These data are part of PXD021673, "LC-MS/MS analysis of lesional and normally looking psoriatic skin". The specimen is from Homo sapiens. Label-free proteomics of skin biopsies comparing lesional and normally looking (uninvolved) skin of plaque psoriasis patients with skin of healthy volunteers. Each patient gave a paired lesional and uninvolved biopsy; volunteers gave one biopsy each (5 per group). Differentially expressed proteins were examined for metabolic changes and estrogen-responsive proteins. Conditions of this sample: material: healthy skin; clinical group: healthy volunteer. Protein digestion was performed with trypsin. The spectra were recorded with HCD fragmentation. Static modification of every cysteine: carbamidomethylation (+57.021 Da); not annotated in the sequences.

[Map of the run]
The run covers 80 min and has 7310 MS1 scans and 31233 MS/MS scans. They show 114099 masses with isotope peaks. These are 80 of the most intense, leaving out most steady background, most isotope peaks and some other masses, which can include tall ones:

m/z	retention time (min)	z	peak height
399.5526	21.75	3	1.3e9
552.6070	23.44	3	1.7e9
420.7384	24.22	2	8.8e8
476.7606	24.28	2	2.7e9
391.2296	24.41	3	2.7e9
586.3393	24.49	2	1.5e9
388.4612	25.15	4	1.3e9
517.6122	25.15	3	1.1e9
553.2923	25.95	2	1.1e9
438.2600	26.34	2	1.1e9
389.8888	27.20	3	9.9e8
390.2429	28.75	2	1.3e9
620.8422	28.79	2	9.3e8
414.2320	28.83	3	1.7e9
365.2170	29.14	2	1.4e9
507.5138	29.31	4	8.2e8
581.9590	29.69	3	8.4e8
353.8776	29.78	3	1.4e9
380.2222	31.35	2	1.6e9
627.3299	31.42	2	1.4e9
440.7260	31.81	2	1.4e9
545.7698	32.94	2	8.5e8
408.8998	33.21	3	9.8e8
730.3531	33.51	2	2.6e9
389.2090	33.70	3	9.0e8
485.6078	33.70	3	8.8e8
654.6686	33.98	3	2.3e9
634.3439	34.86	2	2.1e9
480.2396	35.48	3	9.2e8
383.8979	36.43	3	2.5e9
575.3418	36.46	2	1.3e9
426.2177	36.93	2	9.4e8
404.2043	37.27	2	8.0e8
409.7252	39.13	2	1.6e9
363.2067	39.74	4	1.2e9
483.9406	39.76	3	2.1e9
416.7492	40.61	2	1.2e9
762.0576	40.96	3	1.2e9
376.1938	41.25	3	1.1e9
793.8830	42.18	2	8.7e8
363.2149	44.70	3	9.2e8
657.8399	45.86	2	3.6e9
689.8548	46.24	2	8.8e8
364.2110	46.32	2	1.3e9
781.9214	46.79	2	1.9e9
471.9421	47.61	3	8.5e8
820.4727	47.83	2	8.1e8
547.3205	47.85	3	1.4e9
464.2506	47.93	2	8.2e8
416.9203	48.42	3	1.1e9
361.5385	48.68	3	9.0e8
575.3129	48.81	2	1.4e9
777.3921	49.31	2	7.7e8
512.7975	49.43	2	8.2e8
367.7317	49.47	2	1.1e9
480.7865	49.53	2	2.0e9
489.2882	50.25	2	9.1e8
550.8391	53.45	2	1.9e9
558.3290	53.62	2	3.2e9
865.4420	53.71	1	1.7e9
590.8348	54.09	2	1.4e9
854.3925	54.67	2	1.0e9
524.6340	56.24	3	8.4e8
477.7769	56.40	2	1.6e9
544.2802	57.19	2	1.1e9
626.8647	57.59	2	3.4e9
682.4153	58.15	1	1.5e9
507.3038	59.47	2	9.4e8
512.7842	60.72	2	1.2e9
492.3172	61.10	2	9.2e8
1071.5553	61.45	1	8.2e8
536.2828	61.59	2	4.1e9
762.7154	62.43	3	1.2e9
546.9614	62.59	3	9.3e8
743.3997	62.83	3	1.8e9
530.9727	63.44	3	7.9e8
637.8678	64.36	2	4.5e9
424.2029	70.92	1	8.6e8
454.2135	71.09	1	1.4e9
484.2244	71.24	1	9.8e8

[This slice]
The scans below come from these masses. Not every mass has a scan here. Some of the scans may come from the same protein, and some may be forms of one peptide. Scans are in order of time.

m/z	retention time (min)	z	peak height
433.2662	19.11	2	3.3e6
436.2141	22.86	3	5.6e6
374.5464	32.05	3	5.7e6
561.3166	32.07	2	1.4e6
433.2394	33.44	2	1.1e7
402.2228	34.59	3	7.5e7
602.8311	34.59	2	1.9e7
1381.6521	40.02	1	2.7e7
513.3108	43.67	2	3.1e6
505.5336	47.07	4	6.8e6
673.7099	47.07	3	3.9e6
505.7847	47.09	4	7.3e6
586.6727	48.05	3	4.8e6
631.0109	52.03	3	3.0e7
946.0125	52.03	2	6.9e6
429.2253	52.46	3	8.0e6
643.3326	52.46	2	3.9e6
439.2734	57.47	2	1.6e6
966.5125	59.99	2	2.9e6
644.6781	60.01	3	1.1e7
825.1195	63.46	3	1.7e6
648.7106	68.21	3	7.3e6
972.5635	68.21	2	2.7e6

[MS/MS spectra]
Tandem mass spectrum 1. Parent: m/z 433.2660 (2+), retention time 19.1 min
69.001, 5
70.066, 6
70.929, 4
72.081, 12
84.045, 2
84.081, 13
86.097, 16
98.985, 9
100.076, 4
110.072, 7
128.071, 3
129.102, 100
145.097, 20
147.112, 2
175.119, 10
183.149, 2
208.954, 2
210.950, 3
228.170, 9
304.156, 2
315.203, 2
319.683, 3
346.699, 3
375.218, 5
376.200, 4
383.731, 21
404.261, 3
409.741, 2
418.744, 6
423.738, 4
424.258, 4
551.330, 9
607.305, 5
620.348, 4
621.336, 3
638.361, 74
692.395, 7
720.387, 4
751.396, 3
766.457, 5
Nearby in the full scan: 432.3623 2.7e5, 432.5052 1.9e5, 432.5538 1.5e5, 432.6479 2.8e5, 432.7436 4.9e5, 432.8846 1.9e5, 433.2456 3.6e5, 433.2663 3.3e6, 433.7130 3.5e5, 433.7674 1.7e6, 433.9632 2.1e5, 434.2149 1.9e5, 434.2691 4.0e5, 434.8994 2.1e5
Annotation: 175.12 = y1 +R; 404.26 = y3 +TK; 551.33 = y4 +F; 638.36 = y5 +S; 319.68 = y5++; 766.46 = y6 +K; 383.73 = y6++; 228.17 = b2 +VK; 315.20 = b3 +S; 620.35 = y5-H2O; 621.34 = y5-NH3; 375.22 = y6-NH3++; 424.26 = parent-H2O++; 72.08 = imm. V; 84.08 = imm. K-NH3
ID: VKSFTKR [0.99]
Protein: Collagen alpha-1(VI) chain (COL6A1, P12109)

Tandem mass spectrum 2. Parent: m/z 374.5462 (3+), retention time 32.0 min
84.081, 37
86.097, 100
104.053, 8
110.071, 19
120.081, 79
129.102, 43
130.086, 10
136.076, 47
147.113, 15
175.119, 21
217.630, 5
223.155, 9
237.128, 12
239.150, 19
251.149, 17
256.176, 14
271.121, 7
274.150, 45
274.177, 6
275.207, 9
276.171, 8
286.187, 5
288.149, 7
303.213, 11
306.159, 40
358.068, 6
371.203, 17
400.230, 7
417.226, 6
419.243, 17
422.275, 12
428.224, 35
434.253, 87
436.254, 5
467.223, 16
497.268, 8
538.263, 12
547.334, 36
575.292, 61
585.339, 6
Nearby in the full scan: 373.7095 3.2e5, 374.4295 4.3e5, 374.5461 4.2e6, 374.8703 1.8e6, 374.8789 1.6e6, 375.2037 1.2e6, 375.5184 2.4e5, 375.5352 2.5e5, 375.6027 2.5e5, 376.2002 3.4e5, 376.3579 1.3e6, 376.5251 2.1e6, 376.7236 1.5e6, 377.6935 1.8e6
Annotation: 147.11 = y1 +K; 303.21 = y2 +R; 434.25 = y3 +M; 217.63 = y3++; 547.33 = y4 +L; 251.15 = y6+++ +GF; 256.18 = b2 +VR; 371.20 = b3 +N(+0.98); 428.22 = b4 +G; 575.29 = b5 +F; 288.15 = b5++; 129.10 = y1-H2O; 130.09 = y1-NH3; 286.19 = y2-NH3; 417.23 = y3-NH3; 239.15 = b2-NH3; 120.08 = b2-NH3++; 400.23 = a4; 84.08 = imm. K-NH3; 86.10 = imm. L/I; 104.05 = imm. M
ID: VRN(+0.98)GFLMRK [0.99]
Protein: Collagen alpha-3(VI) chain (COL6A3, P12111)

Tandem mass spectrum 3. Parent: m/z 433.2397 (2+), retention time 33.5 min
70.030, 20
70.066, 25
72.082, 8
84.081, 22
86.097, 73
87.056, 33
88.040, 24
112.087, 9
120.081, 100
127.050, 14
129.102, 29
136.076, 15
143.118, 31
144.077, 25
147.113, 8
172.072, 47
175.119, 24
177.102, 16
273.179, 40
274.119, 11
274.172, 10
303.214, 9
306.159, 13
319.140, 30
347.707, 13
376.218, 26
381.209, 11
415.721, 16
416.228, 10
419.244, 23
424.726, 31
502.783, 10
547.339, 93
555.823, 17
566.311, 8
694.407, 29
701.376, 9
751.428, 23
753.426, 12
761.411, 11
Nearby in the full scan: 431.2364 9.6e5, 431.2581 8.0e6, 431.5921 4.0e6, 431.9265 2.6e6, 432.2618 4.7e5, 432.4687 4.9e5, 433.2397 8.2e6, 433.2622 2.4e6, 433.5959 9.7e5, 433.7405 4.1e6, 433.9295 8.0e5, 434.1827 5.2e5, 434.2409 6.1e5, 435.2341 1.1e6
Relative to scan 2, the neutral mass is about 256.15 Da lighter. The peaks in common include scan 2's y1, y2 and y4. Moved by the same mass: scan 2's b4 to 172.07 (b2 here), b5 to 319.14 (b3 here).
Annotation: 147.11 = y1 +K; 303.21 = y2 +R; 547.34 = y4 +LM; 274.17 = y4++; 694.41 = y5 +F; 347.71 = y5++; 751.43 = y6 +G; 376.22 = y6++; 172.07 = b2 +NG; 319.14 = b3 +F; 129.10 = y1-H2O; 87.06 = a1; 144.08 = a2; 424.73 = parent-NH3++; 84.08 = imm. K-NH3; 86.10 = imm. L/I; 112.09 = imm. R-NH3; 120.08 = imm. F
ID: NGFLMRK [0.99]
Protein: Collagen alpha-3(VI) chain (COL6A3, P12111)

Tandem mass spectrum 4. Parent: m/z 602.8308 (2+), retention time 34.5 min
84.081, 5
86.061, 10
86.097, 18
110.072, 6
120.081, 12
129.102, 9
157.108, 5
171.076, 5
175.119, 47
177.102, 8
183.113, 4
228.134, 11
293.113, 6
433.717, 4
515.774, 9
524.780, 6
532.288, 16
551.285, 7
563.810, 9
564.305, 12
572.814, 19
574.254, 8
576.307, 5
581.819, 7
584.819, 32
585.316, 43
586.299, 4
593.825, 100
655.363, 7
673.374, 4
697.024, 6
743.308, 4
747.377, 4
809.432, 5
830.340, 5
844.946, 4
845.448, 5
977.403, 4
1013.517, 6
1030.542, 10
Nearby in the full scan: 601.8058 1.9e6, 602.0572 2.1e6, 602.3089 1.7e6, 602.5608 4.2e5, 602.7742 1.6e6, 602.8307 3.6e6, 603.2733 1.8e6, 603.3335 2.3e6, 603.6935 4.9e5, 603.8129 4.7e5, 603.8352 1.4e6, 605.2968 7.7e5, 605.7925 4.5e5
Annotation: 175.12 = y1 +R; 673.37 = y5; 524.78 = y8++ +FID; 532.29 = b4; 1030.54 = b8; 515.77 = b8++; 157.11 = y1-H2O; 655.36 = y5-H2O; 1013.52 = b8-NH3; 593.83 = parent-H2O++; 228.13 = internal NL; 86.10 = imm. L/I; 120.08 = imm. F
ID: RFIDNLRDR [0.90]
Protein: Collagen alpha-1(VI) chain (COL6A1, P12109)

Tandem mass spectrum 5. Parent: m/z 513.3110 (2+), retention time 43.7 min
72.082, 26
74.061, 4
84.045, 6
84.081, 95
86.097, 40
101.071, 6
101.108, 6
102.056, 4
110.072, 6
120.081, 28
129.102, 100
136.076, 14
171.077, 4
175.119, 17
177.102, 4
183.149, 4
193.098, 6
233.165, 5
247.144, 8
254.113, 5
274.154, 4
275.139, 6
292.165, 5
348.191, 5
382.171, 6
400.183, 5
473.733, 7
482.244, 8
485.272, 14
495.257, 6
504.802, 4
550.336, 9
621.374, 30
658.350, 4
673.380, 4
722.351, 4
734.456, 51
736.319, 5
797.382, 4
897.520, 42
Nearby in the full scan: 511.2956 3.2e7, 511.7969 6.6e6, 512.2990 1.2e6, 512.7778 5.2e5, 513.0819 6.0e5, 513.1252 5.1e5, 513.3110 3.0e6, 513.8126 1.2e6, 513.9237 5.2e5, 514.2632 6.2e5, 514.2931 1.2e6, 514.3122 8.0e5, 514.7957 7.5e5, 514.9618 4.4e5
Annotation: 175.12 = y1 +R; 550.34 = y4 +YLV; 621.37 = y5 +A; 734.46 = y6 +I; 897.52 = y7 +Y; 292.17 = b2 +KY; 274.15 = b2-H2O; 275.14 = b2-NH3; 101.11 = a1; 504.80 = parent-NH3++; 348.19 = internal YIA; 72.08 = imm. V; 84.08 = imm. K-NH3; 86.10 = imm. L/I; 136.08 = imm. Y
ID: KYIAYLVR [0.99]
Protein: Collagen alpha-3(VI) chain (COL6A3, P12111)

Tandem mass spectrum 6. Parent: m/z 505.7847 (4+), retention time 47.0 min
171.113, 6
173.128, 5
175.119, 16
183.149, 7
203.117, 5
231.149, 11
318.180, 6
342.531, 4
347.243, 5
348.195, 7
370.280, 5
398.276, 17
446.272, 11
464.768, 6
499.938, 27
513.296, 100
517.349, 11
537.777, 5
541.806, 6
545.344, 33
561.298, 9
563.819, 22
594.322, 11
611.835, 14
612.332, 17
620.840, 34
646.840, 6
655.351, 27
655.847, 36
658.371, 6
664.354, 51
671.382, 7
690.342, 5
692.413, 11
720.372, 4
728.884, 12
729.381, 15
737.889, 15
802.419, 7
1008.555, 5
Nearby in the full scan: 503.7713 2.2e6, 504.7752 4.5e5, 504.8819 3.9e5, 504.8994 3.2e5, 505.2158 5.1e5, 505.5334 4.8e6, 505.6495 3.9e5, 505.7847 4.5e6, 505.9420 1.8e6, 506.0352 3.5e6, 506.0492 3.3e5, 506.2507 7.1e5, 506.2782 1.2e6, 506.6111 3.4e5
Annotation: 175.12 = y1 +R; 671.38 = y6; 464.77 = y8++ +TR; 513.30 = y9++ +P; 342.53 = y9+++; 563.82 = y10++ +T; 620.84 = y11++ +N; 664.35 = y12++ +S; 737.89 = y13++ +F; 398.28 = b4; 545.34 = b5 +F; 692.41 = b6 +F; 1008.56 = y9-NH3; 611.84 = y11-H2O++; 612.33 = y11-NH3++; 655.35 = y12-H2O++; 655.85 = y12-NH3++; 728.88 = y13-H2O++; 729.38 = y13-NH3++; 370.28 = a4; 517.35 = a5; 171.11 = internal VA; 318.18 = internal AVF
ID: KVAVFFSNTPTRASPQLR as its M+1 isotope [0.99]
Protein: Collagen alpha-3(VI) chain (COL6A3, P12111)

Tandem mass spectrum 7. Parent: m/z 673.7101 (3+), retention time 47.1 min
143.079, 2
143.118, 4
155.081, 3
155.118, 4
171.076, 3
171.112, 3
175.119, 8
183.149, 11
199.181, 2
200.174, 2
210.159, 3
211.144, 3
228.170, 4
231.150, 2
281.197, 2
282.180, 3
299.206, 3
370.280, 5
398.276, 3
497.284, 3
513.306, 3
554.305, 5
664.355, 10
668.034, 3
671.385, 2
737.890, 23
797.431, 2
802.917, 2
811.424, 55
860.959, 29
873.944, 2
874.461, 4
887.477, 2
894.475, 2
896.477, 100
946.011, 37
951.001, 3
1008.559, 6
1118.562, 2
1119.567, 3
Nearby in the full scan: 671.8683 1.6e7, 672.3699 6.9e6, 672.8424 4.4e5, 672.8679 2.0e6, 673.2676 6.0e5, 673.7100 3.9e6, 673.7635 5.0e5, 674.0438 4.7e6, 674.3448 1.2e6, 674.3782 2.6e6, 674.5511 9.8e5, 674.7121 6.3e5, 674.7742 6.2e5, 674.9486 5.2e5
Annotation: 175.12 = y1 +R; 671.39 = y6; 664.36 = y12++; 737.89 = y13++ +F; 811.42 = y14++ +F; 860.96 = y15++ +V; 896.48 = y16++ +A; 946.01 = y17++ +V; 228.17 = b2 +KV; 299.21 = b3 +A; 398.28 = b4 +V; 1008.56 = y9-NH3; 802.92 = y14-NH3++; 887.48 = y16-H2O++; 210.16 = b2-H2O; 211.14 = b2-NH3; 281.20 = b3-H2O; 282.18 = b3-NH3; 200.17 = a2; 370.28 = a4; 668.03 = parent-NH3+++; 143.12 = internal VA-CO; 171.11 = internal VA
ID: KVAVFFSNTPTRASPQLR [0.99]
Protein: Collagen alpha-3(VI) chain (COL6A3, P12111)

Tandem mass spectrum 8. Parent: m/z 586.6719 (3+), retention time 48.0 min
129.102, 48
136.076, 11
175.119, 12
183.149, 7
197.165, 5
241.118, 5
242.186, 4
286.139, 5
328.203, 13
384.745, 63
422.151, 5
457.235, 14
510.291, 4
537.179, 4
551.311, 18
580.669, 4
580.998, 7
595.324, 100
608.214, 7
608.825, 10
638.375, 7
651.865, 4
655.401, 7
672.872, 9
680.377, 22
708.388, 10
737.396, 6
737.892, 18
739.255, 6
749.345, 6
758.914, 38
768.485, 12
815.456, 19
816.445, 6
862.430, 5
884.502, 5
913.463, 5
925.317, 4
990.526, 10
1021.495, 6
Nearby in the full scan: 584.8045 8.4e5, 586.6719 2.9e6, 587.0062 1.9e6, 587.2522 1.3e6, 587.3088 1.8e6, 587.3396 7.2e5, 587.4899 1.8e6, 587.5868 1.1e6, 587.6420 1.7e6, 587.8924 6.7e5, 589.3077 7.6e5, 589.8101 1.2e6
Annotation: none
ID: not identified

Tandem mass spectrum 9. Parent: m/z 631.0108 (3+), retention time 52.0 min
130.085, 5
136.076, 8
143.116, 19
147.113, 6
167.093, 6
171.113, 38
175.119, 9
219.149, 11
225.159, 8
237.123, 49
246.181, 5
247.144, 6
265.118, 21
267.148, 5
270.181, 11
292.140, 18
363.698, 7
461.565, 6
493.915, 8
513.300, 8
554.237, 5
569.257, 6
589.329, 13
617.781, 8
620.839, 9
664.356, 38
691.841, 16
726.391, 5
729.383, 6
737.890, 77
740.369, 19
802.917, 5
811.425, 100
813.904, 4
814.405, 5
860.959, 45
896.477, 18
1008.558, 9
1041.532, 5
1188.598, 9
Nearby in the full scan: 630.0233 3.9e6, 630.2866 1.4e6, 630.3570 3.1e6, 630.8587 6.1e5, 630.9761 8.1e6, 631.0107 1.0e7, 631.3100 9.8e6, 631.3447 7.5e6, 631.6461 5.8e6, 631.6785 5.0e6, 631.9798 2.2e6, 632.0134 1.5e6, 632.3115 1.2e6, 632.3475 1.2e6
Against scan 7, this peptide measures about 128.10 Da lighter. Shared peaks include that scan's y1, y12++, y13++, y14++, y15++ and y16++. Moved by the same mass: that scan's b3 to 171.11 (b2 here), b4 to 270.18 (b3 here).
Annotation: 175.12 = y1 +R; 513.30 = y9++; 620.84 = y11++ +NT; 664.36 = y12++ +S; 737.89 = y13++ +F; 811.43 = y14++ +F; 860.96 = y15++ +V; 896.48 = y16++ +A; 171.11 = b2 +VA; 270.18 = b3 +V; 1008.56 = y9-NH3; 802.92 = y14-NH3++; 729.38 = b14-H2O++; 143.12 = a2; 219.15 = internal VF-CO; 247.14 = internal VF
ID: VAVFFSNTPTRASPQLR [0.99]
Protein: Collagen alpha-3(VI) chain (COL6A3, P12111)

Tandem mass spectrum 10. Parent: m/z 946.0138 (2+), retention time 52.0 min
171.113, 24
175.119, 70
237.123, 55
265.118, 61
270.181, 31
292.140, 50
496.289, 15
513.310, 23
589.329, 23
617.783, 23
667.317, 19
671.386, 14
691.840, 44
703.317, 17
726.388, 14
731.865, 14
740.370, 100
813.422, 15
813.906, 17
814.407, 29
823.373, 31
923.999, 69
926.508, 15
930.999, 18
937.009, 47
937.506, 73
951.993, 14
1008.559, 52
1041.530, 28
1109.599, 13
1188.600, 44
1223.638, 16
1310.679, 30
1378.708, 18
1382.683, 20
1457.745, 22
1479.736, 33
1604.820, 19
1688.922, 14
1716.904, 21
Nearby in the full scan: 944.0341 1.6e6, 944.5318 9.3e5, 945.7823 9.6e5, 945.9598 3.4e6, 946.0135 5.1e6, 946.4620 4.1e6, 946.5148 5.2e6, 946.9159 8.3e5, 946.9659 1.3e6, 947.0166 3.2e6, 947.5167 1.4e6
Same neutral mass as scan 9, in a different charge state and at about the same time. Recurring here: scan 9's b2, b3 and y1.
Annotation: 175.12 = y1 +R; 513.31 = y4 +PQL; 671.39 = y6 +AS; 171.11 = b2 +VA; 270.18 = b3 +V; 1378.71 = b13; 1716.90 = b16 +PQL; 496.29 = y4-NH3; 1008.56 = y9-NH3; 1109.60 = y10-NH3; 1223.64 = y11-NH3; 1310.68 = y12-NH3; 1604.82 = y14-NH3; 1457.75 = b14-H2O; 937.01 = parent-H2O++; 937.51 = parent-NH3++
ID: VAVFFSNTPTRASPQLR [0.90]
Protein: Collagen alpha-3(VI) chain (COL6A3, P12111)

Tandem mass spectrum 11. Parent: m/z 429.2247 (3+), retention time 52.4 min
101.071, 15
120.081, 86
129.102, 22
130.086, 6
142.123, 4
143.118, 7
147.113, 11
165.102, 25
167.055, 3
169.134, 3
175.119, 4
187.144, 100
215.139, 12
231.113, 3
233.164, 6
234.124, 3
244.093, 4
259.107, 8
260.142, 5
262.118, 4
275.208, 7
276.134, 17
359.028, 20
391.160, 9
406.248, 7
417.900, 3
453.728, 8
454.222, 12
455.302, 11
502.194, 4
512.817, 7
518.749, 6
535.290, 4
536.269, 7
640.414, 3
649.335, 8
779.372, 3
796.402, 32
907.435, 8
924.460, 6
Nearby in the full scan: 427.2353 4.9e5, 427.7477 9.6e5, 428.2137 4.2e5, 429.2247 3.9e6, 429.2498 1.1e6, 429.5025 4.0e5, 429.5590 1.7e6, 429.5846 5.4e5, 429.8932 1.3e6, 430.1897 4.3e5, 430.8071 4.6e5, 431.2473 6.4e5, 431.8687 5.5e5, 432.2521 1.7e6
Annotation: 147.11 = y1 +K; 275.21 = y2 +K; 406.25 = y3 +M; 535.29 = y4 +E; 649.34 = y5 +N; 796.40 = y6 +F; 924.46 = y7 +Q; 536.27 = y8++ +F; 215.14 = b2 +TL; 129.10 = y1-H2O; 130.09 = y1-NH3; 779.37 = y6-NH3; 907.44 = y7-NH3; 453.73 = y7-H2O++; 454.22 = y7-NH3++; 187.14 = a2; 234.12 = internal FN-CO; 244.09 = internal NE; 260.14 = internal MK; 262.12 = internal FN; 276.13 = internal FQ; 391.16 = internal FNE; 101.07 = imm. Q; 120.08 = imm. F
ID: TLFQFNEMKK [0.99]
Protein: Collagen alpha-3(VI) chain (COL6A3, P12111)

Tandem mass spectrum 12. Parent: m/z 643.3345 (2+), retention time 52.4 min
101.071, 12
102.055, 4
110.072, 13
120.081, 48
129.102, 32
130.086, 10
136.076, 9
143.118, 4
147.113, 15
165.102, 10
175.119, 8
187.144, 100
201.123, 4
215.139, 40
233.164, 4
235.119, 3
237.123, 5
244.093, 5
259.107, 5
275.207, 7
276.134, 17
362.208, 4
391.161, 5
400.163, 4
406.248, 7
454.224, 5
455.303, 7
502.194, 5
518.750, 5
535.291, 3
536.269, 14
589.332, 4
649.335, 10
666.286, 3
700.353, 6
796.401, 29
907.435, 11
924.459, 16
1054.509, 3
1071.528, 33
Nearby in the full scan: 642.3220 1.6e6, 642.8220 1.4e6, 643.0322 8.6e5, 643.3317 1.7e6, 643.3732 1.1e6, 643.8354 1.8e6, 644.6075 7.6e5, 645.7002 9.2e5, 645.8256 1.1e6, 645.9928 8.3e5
The same neutral mass as scan 11, at another charge and at about the same time. Recurring here: scan 11's y1, y2, y3, y4, y5, y6, y7 and y8++.
Annotation: 147.11 = y1 +K; 275.21 = y2 +K; 406.25 = y3 +M; 535.29 = y4 +E; 649.34 = y5 +N; 796.40 = y6 +F; 924.46 = y7 +Q; 1071.53 = y8 +F; 536.27 = y8++; 215.14 = b2 +TL; 362.21 = b3 +F; 129.10 = y1-H2O; 130.09 = y1-NH3; 907.44 = y7-NH3; 454.22 = y7-NH3++; 1054.51 = y8-NH3; 187.14 = a2; 244.09 = internal NE; 276.13 = internal FQ; 391.16 = internal FNE; 101.07 = imm. Q; 102.06 = imm. E; 120.08 = imm. F
ID: TLFQFNEMKK [0.99]
Protein: Collagen alpha-3(VI) chain (COL6A3, P12111)

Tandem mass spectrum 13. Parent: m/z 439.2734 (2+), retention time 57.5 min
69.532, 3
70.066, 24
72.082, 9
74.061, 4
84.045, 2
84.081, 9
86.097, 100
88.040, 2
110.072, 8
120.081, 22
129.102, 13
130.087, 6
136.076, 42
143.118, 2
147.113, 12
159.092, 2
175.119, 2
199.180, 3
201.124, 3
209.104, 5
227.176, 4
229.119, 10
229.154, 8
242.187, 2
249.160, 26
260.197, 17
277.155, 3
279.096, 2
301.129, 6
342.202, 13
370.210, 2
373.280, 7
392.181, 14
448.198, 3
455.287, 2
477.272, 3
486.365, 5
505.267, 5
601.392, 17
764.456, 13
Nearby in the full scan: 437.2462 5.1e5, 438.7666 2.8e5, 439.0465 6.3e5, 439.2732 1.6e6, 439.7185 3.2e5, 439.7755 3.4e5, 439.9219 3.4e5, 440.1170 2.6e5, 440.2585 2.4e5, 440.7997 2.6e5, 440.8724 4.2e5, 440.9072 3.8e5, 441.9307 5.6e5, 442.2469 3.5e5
Annotation: 147.11 = y1 +K; 260.20 = y2 +L; 373.28 = y3 +I; 486.37 = y4 +I; 601.39 = y5 +D; 764.46 = y6 +Y; 277.16 = b2 +LY; 392.18 = b3 +D; 505.27 = b4 +I; 129.10 = y1-H2O; 130.09 = y1-NH3; 242.19 = y2-H2O; 249.16 = a2; 477.27 = a4; 199.18 = internal II-CO; 201.12 = internal DI-CO; 227.18 = internal II; 229.12 = internal DI; 279.10 = internal YD; 342.20 = internal DII; 455.29 = internal DIIL; 84.08 = imm. K-NH3; 86.10 = imm. L/I; 88.04 = imm. D; 136.08 = imm. Y
ID: LYDIILK [0.99]
Protein: Proteasome activator complex subunit 1 (PSME1, Q06323)

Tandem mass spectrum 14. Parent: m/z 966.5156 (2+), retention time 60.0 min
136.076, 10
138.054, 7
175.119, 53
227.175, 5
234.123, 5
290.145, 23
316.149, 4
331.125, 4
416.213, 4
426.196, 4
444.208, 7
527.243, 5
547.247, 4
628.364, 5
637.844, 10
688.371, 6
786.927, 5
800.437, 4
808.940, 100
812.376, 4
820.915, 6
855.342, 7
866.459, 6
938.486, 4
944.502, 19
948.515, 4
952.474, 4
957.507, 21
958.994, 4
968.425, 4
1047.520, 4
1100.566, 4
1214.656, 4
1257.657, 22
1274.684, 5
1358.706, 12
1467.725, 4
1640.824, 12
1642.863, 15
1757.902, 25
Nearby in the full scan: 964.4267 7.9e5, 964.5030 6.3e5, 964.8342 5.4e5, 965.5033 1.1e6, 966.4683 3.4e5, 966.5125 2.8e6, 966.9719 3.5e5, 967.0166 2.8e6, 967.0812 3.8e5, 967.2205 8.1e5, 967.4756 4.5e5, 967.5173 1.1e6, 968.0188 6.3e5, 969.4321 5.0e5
Annotation: 175.12 = y1 +R; 290.15 = y2 +D; 547.25 = y4 +QE; 1274.68 = y10; 637.84 = y10++; 688.37 = y11++ +T; 808.94 = y14++ +AGI; 866.46 = y15++ +D; 316.15 = b3 +LSD; 444.21 = b5 +AG; 1642.86 = b15; 1757.90 = b16 +D; 1047.52 = y8-NH3; 1257.66 = y10-NH3; 1358.71 = y11-NH3; 426.20 = b5-H2O; 416.21 = a5; 957.51 = parent-H2O++; 331.13 = internal SDAG
ID: LSDAGITPLFLTRQEDR [0.99]
Protein: Collagen alpha-3(VI) chain (COL6A3, P12111)

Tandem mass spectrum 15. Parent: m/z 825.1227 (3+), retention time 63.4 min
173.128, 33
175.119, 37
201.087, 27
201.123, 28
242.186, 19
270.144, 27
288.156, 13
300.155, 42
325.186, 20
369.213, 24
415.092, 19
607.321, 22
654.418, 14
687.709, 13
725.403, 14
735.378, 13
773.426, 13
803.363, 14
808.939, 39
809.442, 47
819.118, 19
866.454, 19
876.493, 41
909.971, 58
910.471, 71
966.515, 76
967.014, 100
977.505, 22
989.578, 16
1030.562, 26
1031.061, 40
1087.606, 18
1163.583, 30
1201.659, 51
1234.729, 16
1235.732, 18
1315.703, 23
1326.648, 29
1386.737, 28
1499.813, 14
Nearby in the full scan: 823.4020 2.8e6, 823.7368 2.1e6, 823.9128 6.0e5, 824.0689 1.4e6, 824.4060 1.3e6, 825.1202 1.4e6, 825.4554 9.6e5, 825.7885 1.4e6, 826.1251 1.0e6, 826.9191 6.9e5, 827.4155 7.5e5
Annotation: 175.12 = y1 +R; 773.43 = y13++; 808.94 = y14++ +A; 866.45 = y15++ +D; 909.97 = y16++ +S; 966.52 = y17++ +L; 1030.56 = y18++ +K; 201.09 = b2 +EA; 300.16 = b3 +V; 654.42 = b6 +LKL; 876.49 = b17-H2O++; 819.12 = parent-NH3+++; 173.13 = internal LS-CO; 201.12 = internal LS; 242.19 = internal LK; 369.21 = internal GITP; 809.44 = y14++ iso1; 910.47 = y16++ iso1; 967.01 = y17++ iso1; 1031.06 = y18++ iso1
ID: EAVLKLSDAGITPLFLTRQEDR as its M+1 isotope [0.90]
Protein: Collagen alpha-3(VI) chain (COL6A3, P12111)

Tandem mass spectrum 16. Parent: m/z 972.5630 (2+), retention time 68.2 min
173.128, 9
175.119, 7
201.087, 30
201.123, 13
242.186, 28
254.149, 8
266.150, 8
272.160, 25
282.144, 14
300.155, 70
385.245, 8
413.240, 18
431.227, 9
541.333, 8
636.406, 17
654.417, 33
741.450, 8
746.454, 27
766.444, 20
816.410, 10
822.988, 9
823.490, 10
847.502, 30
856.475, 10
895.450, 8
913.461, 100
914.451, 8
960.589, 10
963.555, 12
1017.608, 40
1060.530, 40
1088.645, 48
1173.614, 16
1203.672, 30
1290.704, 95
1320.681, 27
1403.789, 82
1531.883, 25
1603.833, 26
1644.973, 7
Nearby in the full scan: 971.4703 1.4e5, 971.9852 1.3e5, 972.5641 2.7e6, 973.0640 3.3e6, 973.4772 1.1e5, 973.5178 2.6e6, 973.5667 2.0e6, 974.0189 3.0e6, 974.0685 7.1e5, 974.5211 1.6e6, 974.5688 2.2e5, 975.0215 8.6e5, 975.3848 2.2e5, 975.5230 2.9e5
Annotation: 175.12 = y1 +R; 746.45 = y6; 847.50 = y7 +T; 960.59 = y8 +I; 1017.61 = y9 +G; 1088.65 = y10 +A; 1203.67 = y11 +D; 1290.70 = y12 +S; 1403.79 = y13 +L; 1531.88 = y14 +K; 766.44 = y14++; 1644.97 = y15 +L; 822.99 = y15++; 201.09 = b2 +EA; 300.16 = b3 +V; 413.24 = b4 +L; 541.33 = b5 +K; 654.42 = b6 +L; 741.45 = b7 +S; 856.48 = b8 +D; 282.14 = b3-H2O; 636.41 = b6-H2O; 272.16 = a3; 385.25 = a4; 963.56 = parent-H2O++; 173.13 = internal LS-CO; 201.12 = internal LS; 242.19 = internal LK; 823.49 = y15++ iso1
ID: EAVLKLSDAGITPLFLTR [0.99]
Protein: Collagen alpha-3(VI) chain (COL6A3, P12111)

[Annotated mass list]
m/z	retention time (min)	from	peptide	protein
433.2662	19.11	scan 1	VKSFTKR	COL6A1
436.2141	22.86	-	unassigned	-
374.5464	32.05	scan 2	VRN(+0.98)GFLMRK	COL6A3
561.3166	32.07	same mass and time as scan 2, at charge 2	VRN(+0.98)GFLMRK	COL6A3
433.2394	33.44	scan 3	NGFLMRK	COL6A3
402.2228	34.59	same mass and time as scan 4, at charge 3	RFIDNLRDR	COL6A1
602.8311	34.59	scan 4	RFIDNLRDR	COL6A1
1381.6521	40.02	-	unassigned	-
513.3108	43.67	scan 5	KYIAYLVR	COL6A3
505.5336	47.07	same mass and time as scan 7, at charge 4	KVAVFFSNTPTRASPQLR	COL6A3
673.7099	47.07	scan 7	KVAVFFSNTPTRASPQLR	COL6A3
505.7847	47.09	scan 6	KVAVFFSNTPTRASPQLR as its M+1 isotope	COL6A3
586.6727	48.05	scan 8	unassigned	-
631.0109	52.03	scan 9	VAVFFSNTPTRASPQLR	COL6A3
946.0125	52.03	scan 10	VAVFFSNTPTRASPQLR	COL6A3
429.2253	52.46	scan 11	TLFQFNEMKK	COL6A3
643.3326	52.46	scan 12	TLFQFNEMKK	COL6A3
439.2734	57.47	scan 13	LYDIILK	PSME1
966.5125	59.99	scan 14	LSDAGITPLFLTRQEDR	COL6A3
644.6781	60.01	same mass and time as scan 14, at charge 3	LSDAGITPLFLTRQEDR	COL6A3
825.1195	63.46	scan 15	EAVLKLSDAGITPLFLTRQEDR as its M+1 isotope	COL6A3
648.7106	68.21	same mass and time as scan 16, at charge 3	EAVLKLSDAGITPLFLTR	COL6A3
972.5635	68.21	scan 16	EAVLKLSDAGITPLFLTR	COL6A3

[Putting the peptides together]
- Scans 1 and 4: 2 peptides of Collagen alpha-1(VI) chain (COL6A1, P12109). These scans cover residues 62-76 of its 1028 residues.
- Scans 2, 3, 5, 6, 7, 9, 10, 11, 12, 14, 15 and 16: 9 peptides of Collagen alpha-3(VI) chain (COL6A3, P12111). These scans cover residues 2502-2549 and 2631-2647 of its 3177 residues.